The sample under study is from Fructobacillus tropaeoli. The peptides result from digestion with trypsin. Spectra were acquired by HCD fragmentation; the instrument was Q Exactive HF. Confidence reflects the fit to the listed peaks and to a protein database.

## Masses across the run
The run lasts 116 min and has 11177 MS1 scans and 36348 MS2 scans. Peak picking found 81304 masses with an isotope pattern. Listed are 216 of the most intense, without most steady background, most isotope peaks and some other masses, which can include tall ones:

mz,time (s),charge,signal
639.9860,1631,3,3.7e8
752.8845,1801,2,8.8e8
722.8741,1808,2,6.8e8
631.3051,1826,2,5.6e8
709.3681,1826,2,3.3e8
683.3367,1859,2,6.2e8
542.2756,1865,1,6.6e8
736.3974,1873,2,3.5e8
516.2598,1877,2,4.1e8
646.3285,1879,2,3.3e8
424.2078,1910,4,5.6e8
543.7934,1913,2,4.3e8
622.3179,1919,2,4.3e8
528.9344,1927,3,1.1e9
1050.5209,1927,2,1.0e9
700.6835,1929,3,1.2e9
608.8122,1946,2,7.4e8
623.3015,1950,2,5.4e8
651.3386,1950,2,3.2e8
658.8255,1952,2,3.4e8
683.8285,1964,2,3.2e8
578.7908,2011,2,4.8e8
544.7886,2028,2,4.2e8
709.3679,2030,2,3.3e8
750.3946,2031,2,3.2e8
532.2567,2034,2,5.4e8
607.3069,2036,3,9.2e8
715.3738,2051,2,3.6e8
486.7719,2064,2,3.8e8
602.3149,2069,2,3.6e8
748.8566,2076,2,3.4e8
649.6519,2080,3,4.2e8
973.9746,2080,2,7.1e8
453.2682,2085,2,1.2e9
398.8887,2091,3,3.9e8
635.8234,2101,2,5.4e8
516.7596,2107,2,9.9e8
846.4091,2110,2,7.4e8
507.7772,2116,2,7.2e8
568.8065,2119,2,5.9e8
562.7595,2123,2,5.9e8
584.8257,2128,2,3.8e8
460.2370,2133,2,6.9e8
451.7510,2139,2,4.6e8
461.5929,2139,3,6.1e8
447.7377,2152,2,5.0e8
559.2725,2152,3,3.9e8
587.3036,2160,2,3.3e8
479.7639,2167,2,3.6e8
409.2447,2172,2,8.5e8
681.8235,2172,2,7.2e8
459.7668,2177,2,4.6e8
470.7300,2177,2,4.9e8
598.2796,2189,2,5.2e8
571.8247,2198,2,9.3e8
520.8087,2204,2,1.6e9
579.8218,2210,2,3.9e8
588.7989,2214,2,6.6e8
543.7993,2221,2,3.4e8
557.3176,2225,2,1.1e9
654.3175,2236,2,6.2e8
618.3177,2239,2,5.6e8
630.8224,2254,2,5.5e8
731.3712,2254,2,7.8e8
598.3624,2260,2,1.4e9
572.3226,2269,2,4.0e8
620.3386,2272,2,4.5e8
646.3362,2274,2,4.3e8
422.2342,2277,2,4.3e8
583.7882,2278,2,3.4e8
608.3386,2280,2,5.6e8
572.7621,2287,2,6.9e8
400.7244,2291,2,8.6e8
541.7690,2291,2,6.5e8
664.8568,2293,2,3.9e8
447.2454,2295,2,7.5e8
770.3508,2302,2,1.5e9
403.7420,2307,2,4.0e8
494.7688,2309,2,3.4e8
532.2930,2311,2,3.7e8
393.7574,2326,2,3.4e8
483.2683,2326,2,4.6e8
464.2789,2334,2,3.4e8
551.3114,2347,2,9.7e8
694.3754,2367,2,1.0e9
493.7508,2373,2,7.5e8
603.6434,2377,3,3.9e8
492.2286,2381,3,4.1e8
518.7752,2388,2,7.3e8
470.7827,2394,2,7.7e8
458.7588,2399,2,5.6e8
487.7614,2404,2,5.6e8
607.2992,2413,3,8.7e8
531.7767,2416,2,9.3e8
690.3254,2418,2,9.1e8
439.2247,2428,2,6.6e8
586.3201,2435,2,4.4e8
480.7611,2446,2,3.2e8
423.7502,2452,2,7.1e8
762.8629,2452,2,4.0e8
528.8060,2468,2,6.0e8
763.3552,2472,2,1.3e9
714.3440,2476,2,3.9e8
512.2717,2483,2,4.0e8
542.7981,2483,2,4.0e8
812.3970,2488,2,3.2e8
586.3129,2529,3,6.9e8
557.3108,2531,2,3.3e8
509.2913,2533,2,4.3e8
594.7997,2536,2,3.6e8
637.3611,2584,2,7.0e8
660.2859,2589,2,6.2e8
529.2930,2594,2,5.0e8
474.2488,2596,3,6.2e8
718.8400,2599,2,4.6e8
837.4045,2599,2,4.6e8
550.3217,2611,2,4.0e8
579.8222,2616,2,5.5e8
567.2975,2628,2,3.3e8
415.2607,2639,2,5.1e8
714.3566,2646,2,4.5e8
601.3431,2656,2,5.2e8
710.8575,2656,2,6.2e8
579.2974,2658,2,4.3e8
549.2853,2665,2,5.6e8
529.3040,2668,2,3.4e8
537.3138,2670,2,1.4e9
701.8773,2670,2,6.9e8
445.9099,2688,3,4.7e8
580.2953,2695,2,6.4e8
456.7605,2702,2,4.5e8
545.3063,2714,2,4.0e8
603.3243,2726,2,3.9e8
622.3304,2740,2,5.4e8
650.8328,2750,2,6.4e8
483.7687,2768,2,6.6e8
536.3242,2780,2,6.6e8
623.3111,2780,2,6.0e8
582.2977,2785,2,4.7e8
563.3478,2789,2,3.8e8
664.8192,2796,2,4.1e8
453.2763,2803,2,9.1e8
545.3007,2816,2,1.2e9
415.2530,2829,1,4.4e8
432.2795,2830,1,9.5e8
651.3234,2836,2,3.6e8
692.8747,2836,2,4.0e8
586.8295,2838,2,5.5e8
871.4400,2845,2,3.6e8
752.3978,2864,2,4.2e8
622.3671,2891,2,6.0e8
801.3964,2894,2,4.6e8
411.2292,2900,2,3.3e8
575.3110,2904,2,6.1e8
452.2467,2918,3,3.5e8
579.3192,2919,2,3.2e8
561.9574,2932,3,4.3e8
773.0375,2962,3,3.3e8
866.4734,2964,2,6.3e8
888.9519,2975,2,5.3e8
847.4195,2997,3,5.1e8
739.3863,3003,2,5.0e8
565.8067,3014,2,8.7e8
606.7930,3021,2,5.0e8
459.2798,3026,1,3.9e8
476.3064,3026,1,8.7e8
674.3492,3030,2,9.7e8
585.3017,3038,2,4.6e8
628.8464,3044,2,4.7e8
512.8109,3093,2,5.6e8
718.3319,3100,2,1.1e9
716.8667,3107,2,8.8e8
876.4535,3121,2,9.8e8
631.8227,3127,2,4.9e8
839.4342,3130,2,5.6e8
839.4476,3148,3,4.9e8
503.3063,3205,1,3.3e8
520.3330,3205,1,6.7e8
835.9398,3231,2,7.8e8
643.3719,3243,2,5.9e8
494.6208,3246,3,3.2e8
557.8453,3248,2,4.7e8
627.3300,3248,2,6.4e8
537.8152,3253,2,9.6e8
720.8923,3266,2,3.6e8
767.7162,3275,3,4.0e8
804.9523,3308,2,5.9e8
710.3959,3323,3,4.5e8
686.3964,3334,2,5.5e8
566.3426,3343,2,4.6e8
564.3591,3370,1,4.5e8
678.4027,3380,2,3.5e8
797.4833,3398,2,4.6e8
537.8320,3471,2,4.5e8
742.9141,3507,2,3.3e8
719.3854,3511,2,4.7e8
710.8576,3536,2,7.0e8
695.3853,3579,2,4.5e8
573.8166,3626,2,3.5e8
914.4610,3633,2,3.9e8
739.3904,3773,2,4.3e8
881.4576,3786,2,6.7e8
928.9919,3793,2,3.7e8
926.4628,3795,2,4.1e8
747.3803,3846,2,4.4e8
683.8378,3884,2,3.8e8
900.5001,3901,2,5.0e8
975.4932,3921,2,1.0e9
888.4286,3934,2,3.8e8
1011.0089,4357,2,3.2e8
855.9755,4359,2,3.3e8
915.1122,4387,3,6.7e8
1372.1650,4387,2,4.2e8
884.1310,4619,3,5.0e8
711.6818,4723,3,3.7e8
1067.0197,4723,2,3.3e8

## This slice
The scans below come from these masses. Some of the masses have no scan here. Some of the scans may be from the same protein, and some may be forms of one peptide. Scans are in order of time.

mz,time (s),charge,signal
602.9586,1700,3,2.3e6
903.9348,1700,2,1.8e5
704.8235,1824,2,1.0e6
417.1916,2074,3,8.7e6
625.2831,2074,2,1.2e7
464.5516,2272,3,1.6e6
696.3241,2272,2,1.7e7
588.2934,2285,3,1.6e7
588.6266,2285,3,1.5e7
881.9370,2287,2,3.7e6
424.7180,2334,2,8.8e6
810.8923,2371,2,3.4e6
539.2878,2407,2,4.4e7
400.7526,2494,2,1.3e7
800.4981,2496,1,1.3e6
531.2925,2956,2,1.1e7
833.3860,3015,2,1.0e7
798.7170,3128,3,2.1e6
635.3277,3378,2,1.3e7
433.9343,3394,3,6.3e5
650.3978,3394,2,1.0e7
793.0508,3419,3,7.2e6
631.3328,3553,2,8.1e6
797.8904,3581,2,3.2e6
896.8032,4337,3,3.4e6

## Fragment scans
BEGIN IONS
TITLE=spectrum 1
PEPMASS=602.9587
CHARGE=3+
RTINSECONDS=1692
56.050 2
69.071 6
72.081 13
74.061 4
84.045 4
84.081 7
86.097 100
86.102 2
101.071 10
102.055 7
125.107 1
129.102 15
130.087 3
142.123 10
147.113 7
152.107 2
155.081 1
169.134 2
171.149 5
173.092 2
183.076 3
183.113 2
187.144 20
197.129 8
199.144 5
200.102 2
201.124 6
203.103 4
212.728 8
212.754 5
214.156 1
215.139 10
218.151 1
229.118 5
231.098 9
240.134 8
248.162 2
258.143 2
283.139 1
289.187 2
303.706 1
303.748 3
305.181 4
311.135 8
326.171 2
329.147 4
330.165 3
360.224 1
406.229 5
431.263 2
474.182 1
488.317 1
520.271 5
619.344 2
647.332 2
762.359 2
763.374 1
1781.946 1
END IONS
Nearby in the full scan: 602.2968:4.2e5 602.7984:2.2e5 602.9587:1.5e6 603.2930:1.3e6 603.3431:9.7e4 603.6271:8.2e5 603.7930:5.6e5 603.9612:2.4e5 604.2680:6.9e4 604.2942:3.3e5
Best match: ITEVEKEDDEVNTGTK - strong
Protein: ATPase and permease component (MdlB) (R53137_KAKDMLNK_01354, A0ABM9MZV5)
Explained peaks: 147.113 y1 +K, 74.061 y1²⁺, 248.162 y2 +T, 305.181 y3 +G, 406.229 y4 +T, 520.271 y5 +N, 619.344 y6 +V, 215.139 b2 +IT, 129.102 y1-H2O, 130.087 y1-NH3, 197.129 b2-H2O, 326.171 b3-H2O, 187.144 a2, 201.124 EV-CO internal, 203.103 TE-CO internal, 229.118 EV internal, 231.098 TE internal, 240.134 EK-H2O internal, 258.143 EK internal, 330.165 TEV internal, 72.081 immonium V, 84.045 immonium E-H2O, 84.081 immonium K-NH3, 86.097 immonium L/I, 102.055 immonium E
Probable second peptide in the scan: EAQIDTDAAAAK, charge 2, m/z 602.30; its peaks: 218.151 y2, 289.187 y3, 329.147 b3, 360.224 y4, 431.263 y5, 647.332 y7, 762.359 y8

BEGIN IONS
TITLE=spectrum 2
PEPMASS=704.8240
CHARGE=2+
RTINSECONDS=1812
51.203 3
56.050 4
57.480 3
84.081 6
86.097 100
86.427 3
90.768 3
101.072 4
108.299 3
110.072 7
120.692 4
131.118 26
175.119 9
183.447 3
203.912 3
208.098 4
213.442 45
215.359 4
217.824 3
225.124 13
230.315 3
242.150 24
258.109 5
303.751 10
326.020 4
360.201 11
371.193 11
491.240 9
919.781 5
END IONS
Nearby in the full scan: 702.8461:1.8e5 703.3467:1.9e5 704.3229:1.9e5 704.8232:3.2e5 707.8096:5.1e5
Best match: IQEAM[Oxidation]DNVMANR with an M+1 precursor - moderate
Protein: ATPase and permease component (MdlB) (R53137_KAKDMLNK_01354, A0ABM9MZV5), if the peptide is right
Explained peaks: 175.119 y1 +R, 360.201 y3 +AN, 491.240 y4 +M, 242.150 b2 +IQ, 371.193 b3 +E, 225.124 b2-NH3, 258.109 QE internal, 86.097 immonium L/I, 101.072 immonium Q

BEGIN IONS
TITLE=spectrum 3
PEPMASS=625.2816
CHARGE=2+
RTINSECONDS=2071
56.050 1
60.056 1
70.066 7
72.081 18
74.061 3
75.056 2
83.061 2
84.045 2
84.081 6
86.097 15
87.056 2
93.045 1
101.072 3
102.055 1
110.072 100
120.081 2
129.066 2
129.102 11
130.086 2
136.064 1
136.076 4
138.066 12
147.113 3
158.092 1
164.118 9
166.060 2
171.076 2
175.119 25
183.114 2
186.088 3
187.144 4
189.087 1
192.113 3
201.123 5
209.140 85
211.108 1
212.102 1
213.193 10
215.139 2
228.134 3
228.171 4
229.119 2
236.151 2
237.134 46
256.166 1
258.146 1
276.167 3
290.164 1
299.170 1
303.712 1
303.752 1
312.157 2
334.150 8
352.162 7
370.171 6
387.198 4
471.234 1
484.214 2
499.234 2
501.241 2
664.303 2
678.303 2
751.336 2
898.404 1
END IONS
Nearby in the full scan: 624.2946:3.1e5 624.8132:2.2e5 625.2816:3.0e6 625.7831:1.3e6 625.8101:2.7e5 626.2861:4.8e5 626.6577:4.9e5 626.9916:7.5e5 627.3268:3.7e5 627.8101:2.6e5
Best match: HVDFSYNPDR - very strong
Protein: ATPase and permease component (MdlB) (R53137_KAKDMLNK_01354, A0ABM9MZV5)
Explained peaks: 175.119 y1 +R, 387.198 y3 +PD, 501.241 y4 +N, 664.303 y5 +Y, 751.336 y6 +S, 898.404 y7 +F, 237.134 b2 +HV, 352.162 b3 +D, 499.234 b4 +F, 158.092 y1-NH3, 370.171 y3-NH3, 484.214 y4-NH3, 334.150 b3-H2O, 209.140 a2, 471.234 a4, 212.102 NP internal, 70.066 immonium P, 72.081 immonium V, 87.056 immonium N, 110.072 immonium H, 120.081 immonium F, 136.076 immonium Y

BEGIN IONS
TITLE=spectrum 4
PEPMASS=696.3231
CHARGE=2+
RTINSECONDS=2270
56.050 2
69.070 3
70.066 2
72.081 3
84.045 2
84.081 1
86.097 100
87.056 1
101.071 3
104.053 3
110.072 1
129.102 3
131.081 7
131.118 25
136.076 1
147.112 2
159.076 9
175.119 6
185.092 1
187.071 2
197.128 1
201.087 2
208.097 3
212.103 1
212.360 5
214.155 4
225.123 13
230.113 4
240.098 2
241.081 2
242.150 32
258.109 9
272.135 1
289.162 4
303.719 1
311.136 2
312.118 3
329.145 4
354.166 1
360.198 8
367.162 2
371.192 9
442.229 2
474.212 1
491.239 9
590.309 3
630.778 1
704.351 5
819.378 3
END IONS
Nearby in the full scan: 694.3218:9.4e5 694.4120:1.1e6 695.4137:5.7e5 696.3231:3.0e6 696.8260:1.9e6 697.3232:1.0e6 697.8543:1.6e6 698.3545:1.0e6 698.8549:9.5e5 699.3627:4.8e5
Best match: IQEAMDNVMANR - very strong
Protein: ATPase and permease component (MdlB) (R53137_KAKDMLNK_01354, A0ABM9MZV5)
Explained peaks: 175.119 y1 +R, 289.162 y2 +N, 360.198 y3 +A, 491.239 y4 +M, 590.309 y5 +V, 704.351 y6 +N, 819.378 y7 +D, 242.150 b2 +IQ, 371.192 b3 +E, 442.229 b4 +A, 272.135 y2-NH3, 474.212 y4-NH3, 630.778 y11-H2O²⁺, 225.123 b2-NH3, 354.166 b3-NH3, 214.155 a2, 201.087 EA internal, 230.113 QE-CO internal, 240.098 QE-H2O internal, 258.109 QE internal, 311.136 QEA-H2O internal, 329.145 QEA internal, 72.081 immonium V, 84.045 immonium E-H2O, 86.097 immonium L/I, 87.056 immonium N, 101.071 immonium Q, 104.053 immonium M

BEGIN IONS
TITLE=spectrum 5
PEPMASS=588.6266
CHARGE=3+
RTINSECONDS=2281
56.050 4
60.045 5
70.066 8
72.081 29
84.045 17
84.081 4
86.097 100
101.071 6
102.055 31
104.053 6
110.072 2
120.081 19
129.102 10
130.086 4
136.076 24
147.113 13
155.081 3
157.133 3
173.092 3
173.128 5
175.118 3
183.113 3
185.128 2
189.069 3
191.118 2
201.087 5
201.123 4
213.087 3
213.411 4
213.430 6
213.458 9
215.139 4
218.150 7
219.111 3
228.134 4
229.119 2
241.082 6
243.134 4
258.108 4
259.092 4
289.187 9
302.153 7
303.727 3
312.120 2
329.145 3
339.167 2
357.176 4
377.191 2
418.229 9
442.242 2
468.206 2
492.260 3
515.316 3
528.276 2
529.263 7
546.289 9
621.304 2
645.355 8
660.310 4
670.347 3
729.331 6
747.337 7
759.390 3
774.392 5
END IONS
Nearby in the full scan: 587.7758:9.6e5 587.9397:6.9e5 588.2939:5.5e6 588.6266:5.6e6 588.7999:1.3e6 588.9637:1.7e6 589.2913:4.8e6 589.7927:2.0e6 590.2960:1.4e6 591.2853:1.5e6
Best match: YGRPDASLEEVQEAAK with an M+1 precursor - very strong
Protein: ATPase and permease component (MdlB) (R53137_KAKDMLNK_01354, A0ABM9MZV5)
Explained peaks: 147.113 y1 +K, 218.150 y2 +A, 289.187 y3 +A, 418.229 y4 +E, 546.289 y5 +Q, 645.355 y6 +V, 774.392 y7 +E, 377.191 b3 +YGR, 660.310 b6 +PDA, 747.337 b7 +S, 129.102 y1-H2O, 130.086 y1-NH3, 201.123 y2-NH3, 528.276 y5-H2O, 529.263 y5-NH3, 729.331 b7-H2O, 173.092 EA-CO internal, 201.087 EA internal, 213.087 PD internal, 215.139 LE-CO internal, 228.134 VQ internal, 229.119 EV internal, 241.082 EE-H2O internal, 243.134 LE internal, 258.108 QE internal, 259.092 EE internal, 329.145 QEA internal, 339.167 EVQ-H2O internal, 357.176 EVQ internal, 60.045 immonium S, 70.066 immonium P, 72.081 immonium V, 84.045 immonium E-H2O, 84.081 immonium K-NH3, 86.097 immonium L/I, 101.071 immonium Q, 102.055 immonium E, 136.076 immonium Y

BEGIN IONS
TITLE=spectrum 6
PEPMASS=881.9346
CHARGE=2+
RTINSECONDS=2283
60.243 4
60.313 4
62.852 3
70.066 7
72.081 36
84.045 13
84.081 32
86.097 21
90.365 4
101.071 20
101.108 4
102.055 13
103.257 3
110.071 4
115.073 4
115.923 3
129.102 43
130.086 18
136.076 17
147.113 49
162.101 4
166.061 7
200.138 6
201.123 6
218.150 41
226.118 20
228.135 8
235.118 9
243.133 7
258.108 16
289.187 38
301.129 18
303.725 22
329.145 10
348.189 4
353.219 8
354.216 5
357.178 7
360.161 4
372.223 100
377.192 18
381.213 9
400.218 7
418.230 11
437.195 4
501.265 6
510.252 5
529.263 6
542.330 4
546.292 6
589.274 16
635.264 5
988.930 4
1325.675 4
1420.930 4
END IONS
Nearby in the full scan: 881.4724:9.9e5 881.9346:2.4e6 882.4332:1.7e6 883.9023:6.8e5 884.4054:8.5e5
Best match: YGRPDASLEEVQEAAK - strong
Protein: ATPase and permease component (MdlB) (R53137_KAKDMLNK_01354, A0ABM9MZV5)
Explained peaks: 147.113 y1 +K, 218.150 y2 +A, 289.187 y3 +A, 418.230 y4 +E, 546.292 y5 +Q, 377.192 b3 +YGR, 589.274 b5 +PD, 129.102 y1-H2O, 130.086 y1-NH3, 200.138 y2-H2O, 201.123 y2-NH3, 400.218 y4-H2O, 529.263 y5-NH3, 228.135 VQ internal, 243.133 LE internal, 258.108 QE internal, 329.145 QEA internal, 357.178 EVQ internal, 70.066 immonium P, 72.081 immonium V, 84.045 immonium E-H2O, 84.081 immonium K-NH3, 86.097 immonium L/I, 101.071 immonium Q, 101.108 immonium K, 102.055 immonium E, 136.076 immonium Y

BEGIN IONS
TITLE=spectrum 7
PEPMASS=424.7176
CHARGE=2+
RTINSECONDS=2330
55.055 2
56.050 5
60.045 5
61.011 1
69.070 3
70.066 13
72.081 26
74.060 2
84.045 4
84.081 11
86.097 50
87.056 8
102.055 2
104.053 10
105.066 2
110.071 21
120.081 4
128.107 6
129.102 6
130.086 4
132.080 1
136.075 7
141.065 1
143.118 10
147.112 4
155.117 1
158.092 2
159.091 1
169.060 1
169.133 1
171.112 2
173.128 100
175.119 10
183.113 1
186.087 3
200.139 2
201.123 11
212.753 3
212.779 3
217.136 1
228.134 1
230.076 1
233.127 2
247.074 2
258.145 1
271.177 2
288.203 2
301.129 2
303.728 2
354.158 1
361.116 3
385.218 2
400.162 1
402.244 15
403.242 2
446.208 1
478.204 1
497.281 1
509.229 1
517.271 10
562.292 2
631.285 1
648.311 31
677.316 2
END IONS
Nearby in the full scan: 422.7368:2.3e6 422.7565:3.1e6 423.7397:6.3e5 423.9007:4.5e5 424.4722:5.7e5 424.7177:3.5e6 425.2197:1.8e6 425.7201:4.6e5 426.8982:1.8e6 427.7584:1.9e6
Best match: SIMDNIR - very strong
Protein: ATPase and permease component (MdlB) (R53137_KAKDMLNK_01354, A0ABM9MZV5)
Explained peaks: 175.119 y1 +R, 288.203 y2 +I, 402.244 y3 +N, 517.271 y4 +D, 648.311 y5 +M, 201.123 b2 +SI, 158.092 y1-NH3, 271.177 y2-NH3, 385.218 y3-NH3, 631.285 y5-NH3, 183.113 b2-H2O, 60.045 a1, 173.128 a2, 200.139 NI-CO internal, 228.134 NI internal, 230.076 DN internal, 247.074 MD internal, 361.116 MDN internal, 86.097 immonium L/I, 87.056 immonium N, 104.053 immonium M

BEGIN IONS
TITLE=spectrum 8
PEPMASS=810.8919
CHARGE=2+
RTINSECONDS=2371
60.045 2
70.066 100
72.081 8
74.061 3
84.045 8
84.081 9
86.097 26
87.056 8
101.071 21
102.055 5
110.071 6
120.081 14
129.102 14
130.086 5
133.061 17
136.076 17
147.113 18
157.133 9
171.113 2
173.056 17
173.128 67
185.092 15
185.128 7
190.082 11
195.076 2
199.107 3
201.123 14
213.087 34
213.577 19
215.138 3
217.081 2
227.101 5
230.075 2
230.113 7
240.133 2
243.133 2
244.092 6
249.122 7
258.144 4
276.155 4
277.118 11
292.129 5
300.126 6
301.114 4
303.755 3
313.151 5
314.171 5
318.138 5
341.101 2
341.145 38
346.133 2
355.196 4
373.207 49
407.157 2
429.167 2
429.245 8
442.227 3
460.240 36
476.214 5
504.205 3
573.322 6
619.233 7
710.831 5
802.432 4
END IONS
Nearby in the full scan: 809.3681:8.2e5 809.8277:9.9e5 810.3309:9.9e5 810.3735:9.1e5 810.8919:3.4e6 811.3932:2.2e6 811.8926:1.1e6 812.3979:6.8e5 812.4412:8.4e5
Best match: SLPDQYDTQISPEK - very strong
Protein: ATPase and permease component (MdlB) (R53137_KAKDMLNK_01354, A0ABM9MZV5)
Explained peaks: 147.113 y1 +K, 276.155 y2 +E, 373.207 y3 +P, 460.240 y4 +S, 573.322 y5 +I, 802.432 y7 +TQ, 710.831 y12²⁺, 201.123 b2 +SL, 129.102 y1-H2O, 130.086 y1-NH3, 258.144 y2-H2O, 355.196 y3-H2O, 442.227 y4-H2O, 60.045 a1, 173.128 a2, 185.092 SP internal, 199.107 PE-CO internal, 213.087 PD internal, 217.081 DT internal, 227.101 PE internal, 230.113 TQ internal, 244.092 DQ internal, 292.129 QY internal, 341.145 PDQ internal, 407.157 DQY internal, 504.205 PDQY internal, 619.233 PDQYD internal, 70.066 immonium P, 74.061 immonium T, 84.045 immonium E-H2O, 84.081 immonium K-NH3, 86.097 immonium L/I, 101.071 immonium Q, 102.055 immonium E, 136.076 immonium Y

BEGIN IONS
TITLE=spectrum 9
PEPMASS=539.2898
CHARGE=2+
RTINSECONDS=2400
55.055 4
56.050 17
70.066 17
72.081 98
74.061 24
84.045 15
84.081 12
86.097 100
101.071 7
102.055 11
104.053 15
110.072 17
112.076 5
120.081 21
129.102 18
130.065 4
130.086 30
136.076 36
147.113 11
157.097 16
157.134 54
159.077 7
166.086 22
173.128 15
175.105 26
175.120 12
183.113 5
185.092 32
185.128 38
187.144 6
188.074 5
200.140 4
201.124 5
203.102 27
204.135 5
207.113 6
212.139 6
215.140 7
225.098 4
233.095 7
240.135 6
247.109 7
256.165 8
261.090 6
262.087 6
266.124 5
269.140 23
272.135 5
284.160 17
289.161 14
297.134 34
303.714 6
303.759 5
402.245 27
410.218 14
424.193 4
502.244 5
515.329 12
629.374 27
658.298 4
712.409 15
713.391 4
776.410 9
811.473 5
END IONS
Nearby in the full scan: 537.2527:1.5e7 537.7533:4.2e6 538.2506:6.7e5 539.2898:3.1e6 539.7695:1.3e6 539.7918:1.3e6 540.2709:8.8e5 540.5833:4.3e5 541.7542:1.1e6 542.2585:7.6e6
Best match: TTVM[Oxidation]NLLNR - very strong
Protein: ATPase and permease component (MdlB) (R53137_KAKDMLNK_01354, A0ABM9MZV5)
Explained peaks: 175.120 y1 +R, 289.161 y2 +N, 402.245 y3 +L, 515.329 y4 +L, 629.374 y5 +N, 776.410 y6 +M[Oxidation], 203.102 b2 +TT, 272.135 y2-NH3, 712.409 y6-CH4SO, 811.473 y7-CH4SO, 185.092 b2-H2O, 284.160 b3-H2O, 74.061 a1, 175.105 a2, 173.128 TV-CO internal, 183.113 TV-H2O internal, 201.124 TV internal, 247.109 VM[Oxidation] internal, 262.087 M[Oxidation]N internal, 72.081 immonium V, 86.097 immonium L/I, 104.053 immonium M

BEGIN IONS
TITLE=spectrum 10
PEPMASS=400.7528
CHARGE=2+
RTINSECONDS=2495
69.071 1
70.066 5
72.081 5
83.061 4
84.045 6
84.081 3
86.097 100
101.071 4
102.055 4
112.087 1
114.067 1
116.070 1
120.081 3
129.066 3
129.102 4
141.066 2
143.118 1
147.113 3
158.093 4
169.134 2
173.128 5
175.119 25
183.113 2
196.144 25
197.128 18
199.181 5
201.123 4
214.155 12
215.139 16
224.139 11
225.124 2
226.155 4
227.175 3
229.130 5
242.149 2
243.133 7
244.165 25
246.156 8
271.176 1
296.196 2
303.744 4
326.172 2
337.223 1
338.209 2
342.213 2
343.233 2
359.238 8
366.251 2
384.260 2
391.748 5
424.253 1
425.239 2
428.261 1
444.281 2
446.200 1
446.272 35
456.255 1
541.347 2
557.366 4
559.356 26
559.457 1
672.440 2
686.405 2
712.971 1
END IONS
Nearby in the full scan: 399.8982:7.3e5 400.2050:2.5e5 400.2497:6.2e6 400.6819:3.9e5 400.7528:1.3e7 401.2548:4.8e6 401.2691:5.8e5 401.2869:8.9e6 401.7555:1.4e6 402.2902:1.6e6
Best match: QLLSIAR - very strong
Protein: ATPase and permease component (MdlB) (R53137_KAKDMLNK_01354, A0ABM9MZV5)
Explained peaks: 175.119 y1 +R, 246.156 y2 +A, 359.238 y3 +I, 446.272 y4 +S, 559.356 y5 +L, 672.440 y6 +L, 242.149 b2 +QL, 158.093 y1-NH3, 229.130 y2-NH3, 342.213 y3-NH3, 428.261 y4-H2O, 541.347 y5-H2O, 271.176 y5-H2O²⁺, 224.139 b2-H2O, 225.124 b2-NH3, 337.223 b3-H2O, 338.209 b3-NH3, 424.253 b4-H2O, 425.239 b4-NH3, 101.071 a1, 214.155 a2, 391.748 precursor-H2O²⁺, 173.128 LS-CO internal, 183.113 LS-H2O internal, 199.181 LL-CO internal, 201.123 LS internal, 227.175 LL internal, 84.045 immonium Q-NH3, 86.097 immonium L/I, 112.087 immonium R-NH3

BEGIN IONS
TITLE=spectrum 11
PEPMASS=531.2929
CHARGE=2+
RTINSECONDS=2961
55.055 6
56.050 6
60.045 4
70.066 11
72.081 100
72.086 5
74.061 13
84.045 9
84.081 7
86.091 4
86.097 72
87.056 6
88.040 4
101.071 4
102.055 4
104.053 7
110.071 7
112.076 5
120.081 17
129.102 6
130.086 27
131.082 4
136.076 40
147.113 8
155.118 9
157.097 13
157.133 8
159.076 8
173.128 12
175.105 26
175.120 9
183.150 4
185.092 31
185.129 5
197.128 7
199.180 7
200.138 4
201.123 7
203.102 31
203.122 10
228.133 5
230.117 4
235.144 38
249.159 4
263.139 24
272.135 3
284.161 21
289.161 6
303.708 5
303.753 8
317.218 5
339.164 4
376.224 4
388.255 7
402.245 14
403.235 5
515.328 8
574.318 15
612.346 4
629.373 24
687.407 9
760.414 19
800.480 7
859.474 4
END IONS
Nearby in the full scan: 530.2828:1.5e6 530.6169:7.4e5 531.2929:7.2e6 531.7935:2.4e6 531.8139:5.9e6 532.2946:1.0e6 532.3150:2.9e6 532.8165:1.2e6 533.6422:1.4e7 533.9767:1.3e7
Against scan 9, the neutral mass is about 15.99 Da lighter. The peaks in common include that scan's b2, y1, y2, y3, y4 and y5. Moved by the same mass: that scan's y6 to 760.414.
Best match: TTVMNLLNR - very strong
Protein: ATPase and permease component (MdlB) (R53137_KAKDMLNK_01354, A0ABM9MZV5)
Explained peaks: 175.120 y1 +R, 289.161 y2 +N, 402.245 y3 +L, 515.328 y4 +L, 629.373 y5 +N, 760.414 y6 +M, 859.474 y7 +V, 203.102 b2 +TT, 272.135 y2-NH3, 612.346 y5-NH3, 185.092 b2-H2O, 284.161 b3-H2O, 74.061 a1, 175.105 a2, 173.128 TV-CO internal, 200.138 NL-CO internal, 201.123 TV internal, 228.133 NL internal, 72.081 immonium V, 86.097 immonium L/I, 87.056 immonium N, 104.053 immonium M
Probable second peptide in the scan: VYLIGEAGLK, charge 2, m/z 531.81; its peaks: 147.113 y1, 263.139 b2, 317.218 y3, 376.224 b3, 388.255 y4, 574.318 y6, 800.480 y8

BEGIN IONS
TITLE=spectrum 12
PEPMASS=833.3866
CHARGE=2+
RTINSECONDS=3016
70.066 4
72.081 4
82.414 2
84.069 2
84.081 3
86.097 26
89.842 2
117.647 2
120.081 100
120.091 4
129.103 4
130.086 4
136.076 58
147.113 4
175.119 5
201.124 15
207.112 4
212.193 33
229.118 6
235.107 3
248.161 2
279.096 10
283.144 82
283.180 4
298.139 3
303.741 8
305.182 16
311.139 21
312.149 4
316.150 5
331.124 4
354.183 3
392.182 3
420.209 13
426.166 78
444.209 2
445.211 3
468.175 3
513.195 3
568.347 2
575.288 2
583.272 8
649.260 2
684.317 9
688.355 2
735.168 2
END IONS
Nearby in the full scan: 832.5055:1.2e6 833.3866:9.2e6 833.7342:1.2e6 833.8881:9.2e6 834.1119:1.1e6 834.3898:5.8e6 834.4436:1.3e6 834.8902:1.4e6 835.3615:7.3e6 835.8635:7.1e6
Best match: FYDLSGGEITYDGTK - very strong
Protein: ATPase and permease component (MdlB) (R53137_KAKDMLNK_01354, A0ABM9MZV5)
Explained peaks: 147.113 y1 +K, 248.161 y2 +T, 305.182 y3 +G, 420.209 y4 +D, 583.272 y5 +Y, 684.317 y6 +T, 311.139 b2 +FY, 426.166 b3 +D, 129.103 y1-H2O, 130.086 y1-NH3, 283.144 a2, 201.124 LS internal, 229.118 DL internal, 279.096 YD internal, 298.139 DLS-H2O internal, 316.150 DLS internal, 331.124 SGGE internal, 392.182 YDL internal, 84.081 immonium K-NH3, 86.097 immonium L/I, 120.081 immonium F, 136.076 immonium Y

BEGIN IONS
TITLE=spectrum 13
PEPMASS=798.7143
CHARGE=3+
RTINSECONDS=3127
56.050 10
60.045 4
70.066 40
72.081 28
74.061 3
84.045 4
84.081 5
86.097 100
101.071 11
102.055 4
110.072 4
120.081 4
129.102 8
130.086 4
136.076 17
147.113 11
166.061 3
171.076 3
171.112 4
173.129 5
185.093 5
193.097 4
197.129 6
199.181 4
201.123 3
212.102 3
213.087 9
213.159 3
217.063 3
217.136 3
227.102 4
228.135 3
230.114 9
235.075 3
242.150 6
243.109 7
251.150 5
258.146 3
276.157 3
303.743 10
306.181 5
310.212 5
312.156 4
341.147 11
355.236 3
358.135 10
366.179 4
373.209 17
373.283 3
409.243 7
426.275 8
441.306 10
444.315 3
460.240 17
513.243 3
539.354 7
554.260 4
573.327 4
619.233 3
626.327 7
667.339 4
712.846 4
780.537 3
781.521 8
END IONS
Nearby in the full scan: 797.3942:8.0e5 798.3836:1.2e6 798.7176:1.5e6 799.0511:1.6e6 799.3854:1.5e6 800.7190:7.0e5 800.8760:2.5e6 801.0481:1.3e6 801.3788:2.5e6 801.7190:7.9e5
Best match: IHDFIM[Oxidation]SLPDQYDTQISPEK with an M+1 precursor - moderate / IHDFIM[Oxidation]SLPDQ[Deamidated]YDTQISPEK - very weak
Deamidation and a 13C precursor both add about 1 Da.
Protein: ATPase and permease component (MdlB) (R53137_KAKDMLNK_01354, A0ABM9MZV5), if the peptide is right
Explained peaks for the leading candidate: 147.113 y1 +K, 74.061 y1²⁺, 276.157 y2 +E, 373.209 y3 +P, 460.240 y4 +S, 573.327 y5 +I, 251.150 b2 +IH, 366.179 b3 +D, 513.243 b4 +F, 626.327 b5 +I, 129.102 y1-H2O, 130.086 y1-NH3, 258.146 y2-H2O, 173.129 SL-CO internal, 185.093 SP internal, 201.123 SL internal, 212.102 TQ-H2O internal, 213.087 PD internal, 217.063 M[Oxidation]S-H2O internal, 227.102 PE internal, 230.114 TQ internal, 235.075 M[Oxidation]S internal, 242.150 QI internal, 341.147 PDQ internal, 619.233 PDQYD internal, 60.045 immonium S, 70.066 immonium P, 84.045 immonium E-H2O, 84.081 immonium K-NH3, 86.097 immonium L/I, 101.071 immonium Q, 102.055 immonium E, 110.072 immonium H, 120.081 immonium F, 136.076 immonium Y

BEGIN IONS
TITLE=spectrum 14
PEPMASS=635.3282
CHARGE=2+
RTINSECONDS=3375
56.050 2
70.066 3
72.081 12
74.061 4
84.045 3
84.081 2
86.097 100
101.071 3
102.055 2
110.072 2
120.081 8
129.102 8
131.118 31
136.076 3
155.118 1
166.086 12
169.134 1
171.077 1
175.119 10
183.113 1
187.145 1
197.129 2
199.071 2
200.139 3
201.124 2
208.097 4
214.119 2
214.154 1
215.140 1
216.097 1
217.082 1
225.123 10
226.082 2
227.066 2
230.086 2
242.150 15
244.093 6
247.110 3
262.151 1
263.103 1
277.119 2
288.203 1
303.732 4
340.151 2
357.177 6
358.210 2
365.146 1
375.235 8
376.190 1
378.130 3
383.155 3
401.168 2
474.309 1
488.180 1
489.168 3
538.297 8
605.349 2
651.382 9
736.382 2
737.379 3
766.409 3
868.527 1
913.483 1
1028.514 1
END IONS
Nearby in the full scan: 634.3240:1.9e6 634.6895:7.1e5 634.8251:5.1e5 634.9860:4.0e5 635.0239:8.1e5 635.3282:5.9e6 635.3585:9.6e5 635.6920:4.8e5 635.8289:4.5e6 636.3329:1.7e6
Best match: LQDFDLYSLR - very strong
Protein: ATPase and permease component (MdlB) (R53137_KAKDMLNK_01354, A0ABM9MZV5)
Explained peaks: 175.119 y1 +R, 288.203 y2 +L, 375.235 y3 +S, 538.297 y4 +Y, 651.382 y5 +L, 766.409 y6 +D, 913.483 y7 +F, 1028.514 y8 +D, 242.150 b2 +LQ, 357.177 b3 +D, 358.210 y3-NH3, 225.123 b2-NH3, 340.151 b3-NH3, 214.154 a2, 183.113 SL-H2O internal, 201.124 SL internal, 216.097 QD-CO internal, 244.093 QD internal, 263.103 DF internal, 378.130 DFD internal, 84.045 immonium Q-NH3, 86.097 immonium L/I, 101.071 immonium Q, 120.081 immonium F, 136.076 immonium Y

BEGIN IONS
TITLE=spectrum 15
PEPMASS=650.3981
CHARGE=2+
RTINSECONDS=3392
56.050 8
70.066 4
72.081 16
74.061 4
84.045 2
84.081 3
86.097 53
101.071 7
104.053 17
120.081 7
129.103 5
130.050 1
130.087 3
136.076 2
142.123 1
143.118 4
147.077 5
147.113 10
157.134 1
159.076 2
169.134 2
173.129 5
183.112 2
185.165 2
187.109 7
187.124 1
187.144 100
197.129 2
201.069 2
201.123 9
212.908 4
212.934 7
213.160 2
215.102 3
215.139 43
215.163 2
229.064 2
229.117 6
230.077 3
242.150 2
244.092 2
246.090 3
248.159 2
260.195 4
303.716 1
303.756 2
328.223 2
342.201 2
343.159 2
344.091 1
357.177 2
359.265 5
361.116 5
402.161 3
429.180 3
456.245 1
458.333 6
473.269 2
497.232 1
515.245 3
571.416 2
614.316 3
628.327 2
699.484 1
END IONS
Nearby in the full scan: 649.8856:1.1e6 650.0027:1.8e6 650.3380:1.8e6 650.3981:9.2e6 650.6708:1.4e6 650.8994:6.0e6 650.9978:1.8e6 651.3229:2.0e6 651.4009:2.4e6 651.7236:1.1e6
Best match: TILSADQIVVLK - very strong
Protein: ATPase and permease component (MdlB) (R53137_KAKDMLNK_01354, A0ABM9MZV5)
Explained peaks: 147.113 y1 +K, 260.195 y2 +L, 359.265 y3 +V, 458.333 y4 +V, 571.416 y5 +I, 215.139 b2 +TI, 328.223 b3 +L, 129.103 y1-H2O, 130.087 y1-NH3, 197.129 b2-H2O, 74.061 a1, 187.144 a2, 159.076 SA internal, 173.129 LS-CO internal, 183.112 LS-H2O internal, 185.165 IV-CO internal, 201.123 LS internal, 213.160 IV internal, 242.150 QI internal, 244.092 DQ internal, 357.177 DQI internal, 402.161 SADQ internal, 456.245 DQIV internal, 72.081 immonium V, 84.045 immonium Q-NH3, 84.081 immonium K-NH3, 86.097 immonium L/I, 101.071 immonium Q

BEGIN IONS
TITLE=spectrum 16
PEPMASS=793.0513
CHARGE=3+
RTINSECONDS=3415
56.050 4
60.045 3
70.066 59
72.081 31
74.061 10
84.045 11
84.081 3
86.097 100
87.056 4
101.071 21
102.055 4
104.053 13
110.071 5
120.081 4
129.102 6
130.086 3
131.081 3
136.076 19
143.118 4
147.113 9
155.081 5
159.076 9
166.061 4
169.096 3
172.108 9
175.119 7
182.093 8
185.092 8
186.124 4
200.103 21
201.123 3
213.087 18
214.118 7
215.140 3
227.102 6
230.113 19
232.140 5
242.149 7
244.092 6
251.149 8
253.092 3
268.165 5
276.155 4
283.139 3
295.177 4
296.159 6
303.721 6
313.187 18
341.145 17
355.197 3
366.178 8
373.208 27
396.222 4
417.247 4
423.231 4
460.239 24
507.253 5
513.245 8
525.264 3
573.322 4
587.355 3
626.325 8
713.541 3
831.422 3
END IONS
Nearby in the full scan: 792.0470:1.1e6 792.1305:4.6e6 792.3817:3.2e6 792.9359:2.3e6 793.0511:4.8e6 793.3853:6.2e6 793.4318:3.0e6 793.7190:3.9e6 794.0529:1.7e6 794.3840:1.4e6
Compared with scan 8, the neutral mass is about 756.36 Da heavier. Recurring here: that scan's y1, y2, y3, y4 and y5.
Best match: IHDFIMSLPDQYDTQISPEK - strong
Protein: ATPase and permease component (MdlB) (R53137_KAKDMLNK_01354, A0ABM9MZV5)
Explained peaks: 147.113 y1 +K, 74.061 y1²⁺, 276.155 y2 +E, 373.208 y3 +P, 460.239 y4 +S, 573.322 y5 +I, 251.149 b2 +IH, 366.178 b3 +D, 513.245 b4 +F, 626.325 b5 +I, 129.102 y1-H2O, 130.086 y1-NH3, 355.197 y3-H2O, 185.092 SP internal, 201.123 SL internal, 213.087 PD internal, 227.102 PE internal, 230.113 TQ internal, 242.149 QI internal, 244.092 DQ internal, 253.092 HD internal, 341.145 PDQ internal, 60.045 immonium S, 70.066 immonium P, 84.045 immonium E-H2O, 84.081 immonium K-NH3, 86.097 immonium L/I, 101.071 immonium Q, 102.055 immonium E, 104.053 immonium M, 110.071 immonium H, 120.081 immonium F, 136.076 immonium Y

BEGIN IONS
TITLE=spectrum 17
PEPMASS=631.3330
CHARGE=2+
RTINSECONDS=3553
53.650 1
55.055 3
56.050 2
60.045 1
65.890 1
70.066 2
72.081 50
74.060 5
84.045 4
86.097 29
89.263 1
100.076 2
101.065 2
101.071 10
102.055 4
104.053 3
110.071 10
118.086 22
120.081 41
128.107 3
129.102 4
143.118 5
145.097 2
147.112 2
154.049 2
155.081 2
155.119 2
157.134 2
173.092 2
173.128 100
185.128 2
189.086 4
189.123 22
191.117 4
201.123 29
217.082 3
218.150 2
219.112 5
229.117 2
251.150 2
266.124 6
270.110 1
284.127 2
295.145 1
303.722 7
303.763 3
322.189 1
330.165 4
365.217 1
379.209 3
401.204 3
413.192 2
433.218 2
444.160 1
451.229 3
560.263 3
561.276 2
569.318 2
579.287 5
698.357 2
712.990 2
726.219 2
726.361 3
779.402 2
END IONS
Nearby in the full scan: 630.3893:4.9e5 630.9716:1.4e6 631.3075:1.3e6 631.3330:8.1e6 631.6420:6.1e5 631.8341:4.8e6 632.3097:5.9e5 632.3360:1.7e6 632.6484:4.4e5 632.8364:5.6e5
Best match: TVEAIHQFFAV - very strong
Protein: GntR family (MngR) (R53137_KAKDMLNK_01398, A0ABN9YYD5)
Explained peaks: 118.086 y1 +V, 189.123 y2 +A, 201.123 b2 +TV, 330.165 b3 +E, 401.204 b4 +A, 779.402 b7 +IHQ, 100.076 y1-H2O, 74.060 a1, 173.128 a2, 157.134 AI-CO internal, 185.128 AI internal, 191.117 FA-CO internal, 219.112 FA internal, 229.117 VE internal, 251.150 IH internal, 266.124 HQ internal, 295.145 FF internal, 322.189 AIH internal, 379.209 IHQ internal, 413.192 HQF internal, 451.229 EAIH internal, 560.263 HQFF internal, 72.081 immonium V, 84.045 immonium E-H2O, 86.097 immonium L/I, 101.071 immonium Q, 102.055 immonium E, 110.071 immonium H, 120.081 immonium F

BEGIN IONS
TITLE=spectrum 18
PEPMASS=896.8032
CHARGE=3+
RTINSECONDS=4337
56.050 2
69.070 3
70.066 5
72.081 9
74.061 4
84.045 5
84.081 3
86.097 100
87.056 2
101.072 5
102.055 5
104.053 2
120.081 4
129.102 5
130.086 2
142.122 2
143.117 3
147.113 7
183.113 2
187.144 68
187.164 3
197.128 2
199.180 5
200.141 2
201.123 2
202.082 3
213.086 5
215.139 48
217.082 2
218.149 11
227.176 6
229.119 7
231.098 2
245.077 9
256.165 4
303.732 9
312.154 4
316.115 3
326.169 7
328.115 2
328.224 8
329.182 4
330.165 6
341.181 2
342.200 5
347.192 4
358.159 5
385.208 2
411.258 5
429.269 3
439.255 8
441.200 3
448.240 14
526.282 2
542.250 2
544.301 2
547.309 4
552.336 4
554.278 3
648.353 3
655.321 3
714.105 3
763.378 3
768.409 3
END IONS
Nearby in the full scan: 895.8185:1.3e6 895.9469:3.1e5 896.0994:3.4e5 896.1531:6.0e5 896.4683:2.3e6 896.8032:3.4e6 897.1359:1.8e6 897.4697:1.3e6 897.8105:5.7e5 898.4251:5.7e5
Best match: TILTDPDLLILDEATSNVDTVTEAK with an M+1 precursor - strong
Protein: ATPase and permease component (MdlB) (R53137_KAKDMLNK_01354, A0ABM9MZV5)
Explained peaks: 147.113 y1 +K, 74.061 y1²⁺, 218.149 y2 +A, 347.192 y3 +E, 448.240 y4 +T, 547.309 y5 +V, 648.353 y6 +T, 763.378 y7 +D, 215.139 b2 +TI, 328.224 b3 +L, 429.269 b4 +T, 544.301 b5 +D, 129.102 y1-H2O, 130.086 y1-NH3, 200.141 y2-H2O, 201.123 y2-NH3, 329.182 y3-H2O, 330.165 y3-NH3, 197.128 b2-H2O, 411.258 b4-H2O, 526.282 b5-H2O, 187.144 a2, 199.180 IL-CO internal, 202.082 SN internal, 213.086 DP internal, 217.082 TD internal, 227.176 IL internal, 229.119 DL internal, 231.098 TE internal, 245.077 DE internal, 316.115 DEA internal, 326.169 PDL internal, 328.115 DPD internal, 342.200 DLL internal, 358.159 LDE internal, 439.255 PDLL internal, 441.200 DPDL internal, 552.336 PDLLI internal, 70.066 immonium P, 72.081 immonium V, 84.045 immonium E-H2O, 84.081 immonium K-NH3, 86.097 immonium L/I, 87.056 immonium N, 102.055 immonium E

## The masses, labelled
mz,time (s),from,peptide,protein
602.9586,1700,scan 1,ITEVEKEDDEVNTGTK,ATPase and permease component (MdlB) (A0ABM9MZV5)
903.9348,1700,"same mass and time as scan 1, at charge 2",ITEVEKEDDEVNTGTK,ATPase and permease component (MdlB) (A0ABM9MZV5)
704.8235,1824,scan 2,IQEAM[Oxidation]DNVMANR with an M+1 precursor (uncertain),"ATPase and permease component (MdlB) (A0ABM9MZV5), if the peptide is right"
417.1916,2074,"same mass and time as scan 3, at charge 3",HVDFSYNPDR,ATPase and permease component (MdlB) (A0ABM9MZV5)
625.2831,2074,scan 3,HVDFSYNPDR,ATPase and permease component (MdlB) (A0ABM9MZV5)
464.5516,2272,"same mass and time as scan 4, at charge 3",IQEAMDNVMANR,ATPase and permease component (MdlB) (A0ABM9MZV5)
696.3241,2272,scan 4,IQEAMDNVMANR,ATPase and permease component (MdlB) (A0ABM9MZV5)
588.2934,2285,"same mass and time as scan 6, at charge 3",YGRPDASLEEVQEAAK,ATPase and permease component (MdlB) (A0ABM9MZV5)
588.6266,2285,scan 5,YGRPDASLEEVQEAAK with an M+1 precursor,ATPase and permease component (MdlB) (A0ABM9MZV5)
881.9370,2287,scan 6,YGRPDASLEEVQEAAK,ATPase and permease component (MdlB) (A0ABM9MZV5)
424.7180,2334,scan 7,SIMDNIR,ATPase and permease component (MdlB) (A0ABM9MZV5)
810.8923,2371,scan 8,SLPDQYDTQISPEK,ATPase and permease component (MdlB) (A0ABM9MZV5)
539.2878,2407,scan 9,TTVM[Oxidation]NLLNR,ATPase and permease component (MdlB) (A0ABM9MZV5)
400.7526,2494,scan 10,QLLSIAR,ATPase and permease component (MdlB) (A0ABM9MZV5)
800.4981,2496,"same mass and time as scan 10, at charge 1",QLLSIAR,ATPase and permease component (MdlB) (A0ABM9MZV5)
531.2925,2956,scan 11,TTVMNLLNR,ATPase and permease component (MdlB) (A0ABM9MZV5)
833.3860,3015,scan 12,FYDLSGGEITYDGTK,ATPase and permease component (MdlB) (A0ABM9MZV5)
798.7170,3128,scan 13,IHDFIM[Oxidation]SLPDQYDTQISPEK with an M+1 precursor (uncertain),"ATPase and permease component (MdlB) (A0ABM9MZV5), if the peptide is right"
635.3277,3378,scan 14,LQDFDLYSLR,ATPase and permease component (MdlB) (A0ABM9MZV5)
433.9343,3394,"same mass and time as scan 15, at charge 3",TILSADQIVVLK,ATPase and permease component (MdlB) (A0ABM9MZV5)
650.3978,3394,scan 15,TILSADQIVVLK,ATPase and permease component (MdlB) (A0ABM9MZV5)
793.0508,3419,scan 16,IHDFIMSLPDQYDTQISPEK,ATPase and permease component (MdlB) (A0ABM9MZV5)
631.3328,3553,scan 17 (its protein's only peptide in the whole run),TVEAIHQFFAV,GntR family (MngR) (A0ABN9YYD5) (rests on one peptide)
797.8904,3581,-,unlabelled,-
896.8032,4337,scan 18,TILTDPDLLILDEATSNVDTVTEAK with an M+1 precursor,ATPase and permease component (MdlB) (A0ABM9MZV5)

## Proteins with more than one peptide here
- Scans 1, 3, 4, 5, 6, 7, 8, 9, 10, 11, 12, 14, 15, 16 and 18: 13 peptides of ATPase and permease component (MdlB) (R53137_KAKDMLNK_01354, A0ABM9MZV5). These scans cover residues 327-342, 355-364, 391-424, 440-462, 466-485, 494-537 and 548-559 of its 590 residues. Scans 2 and 13 may belong here too.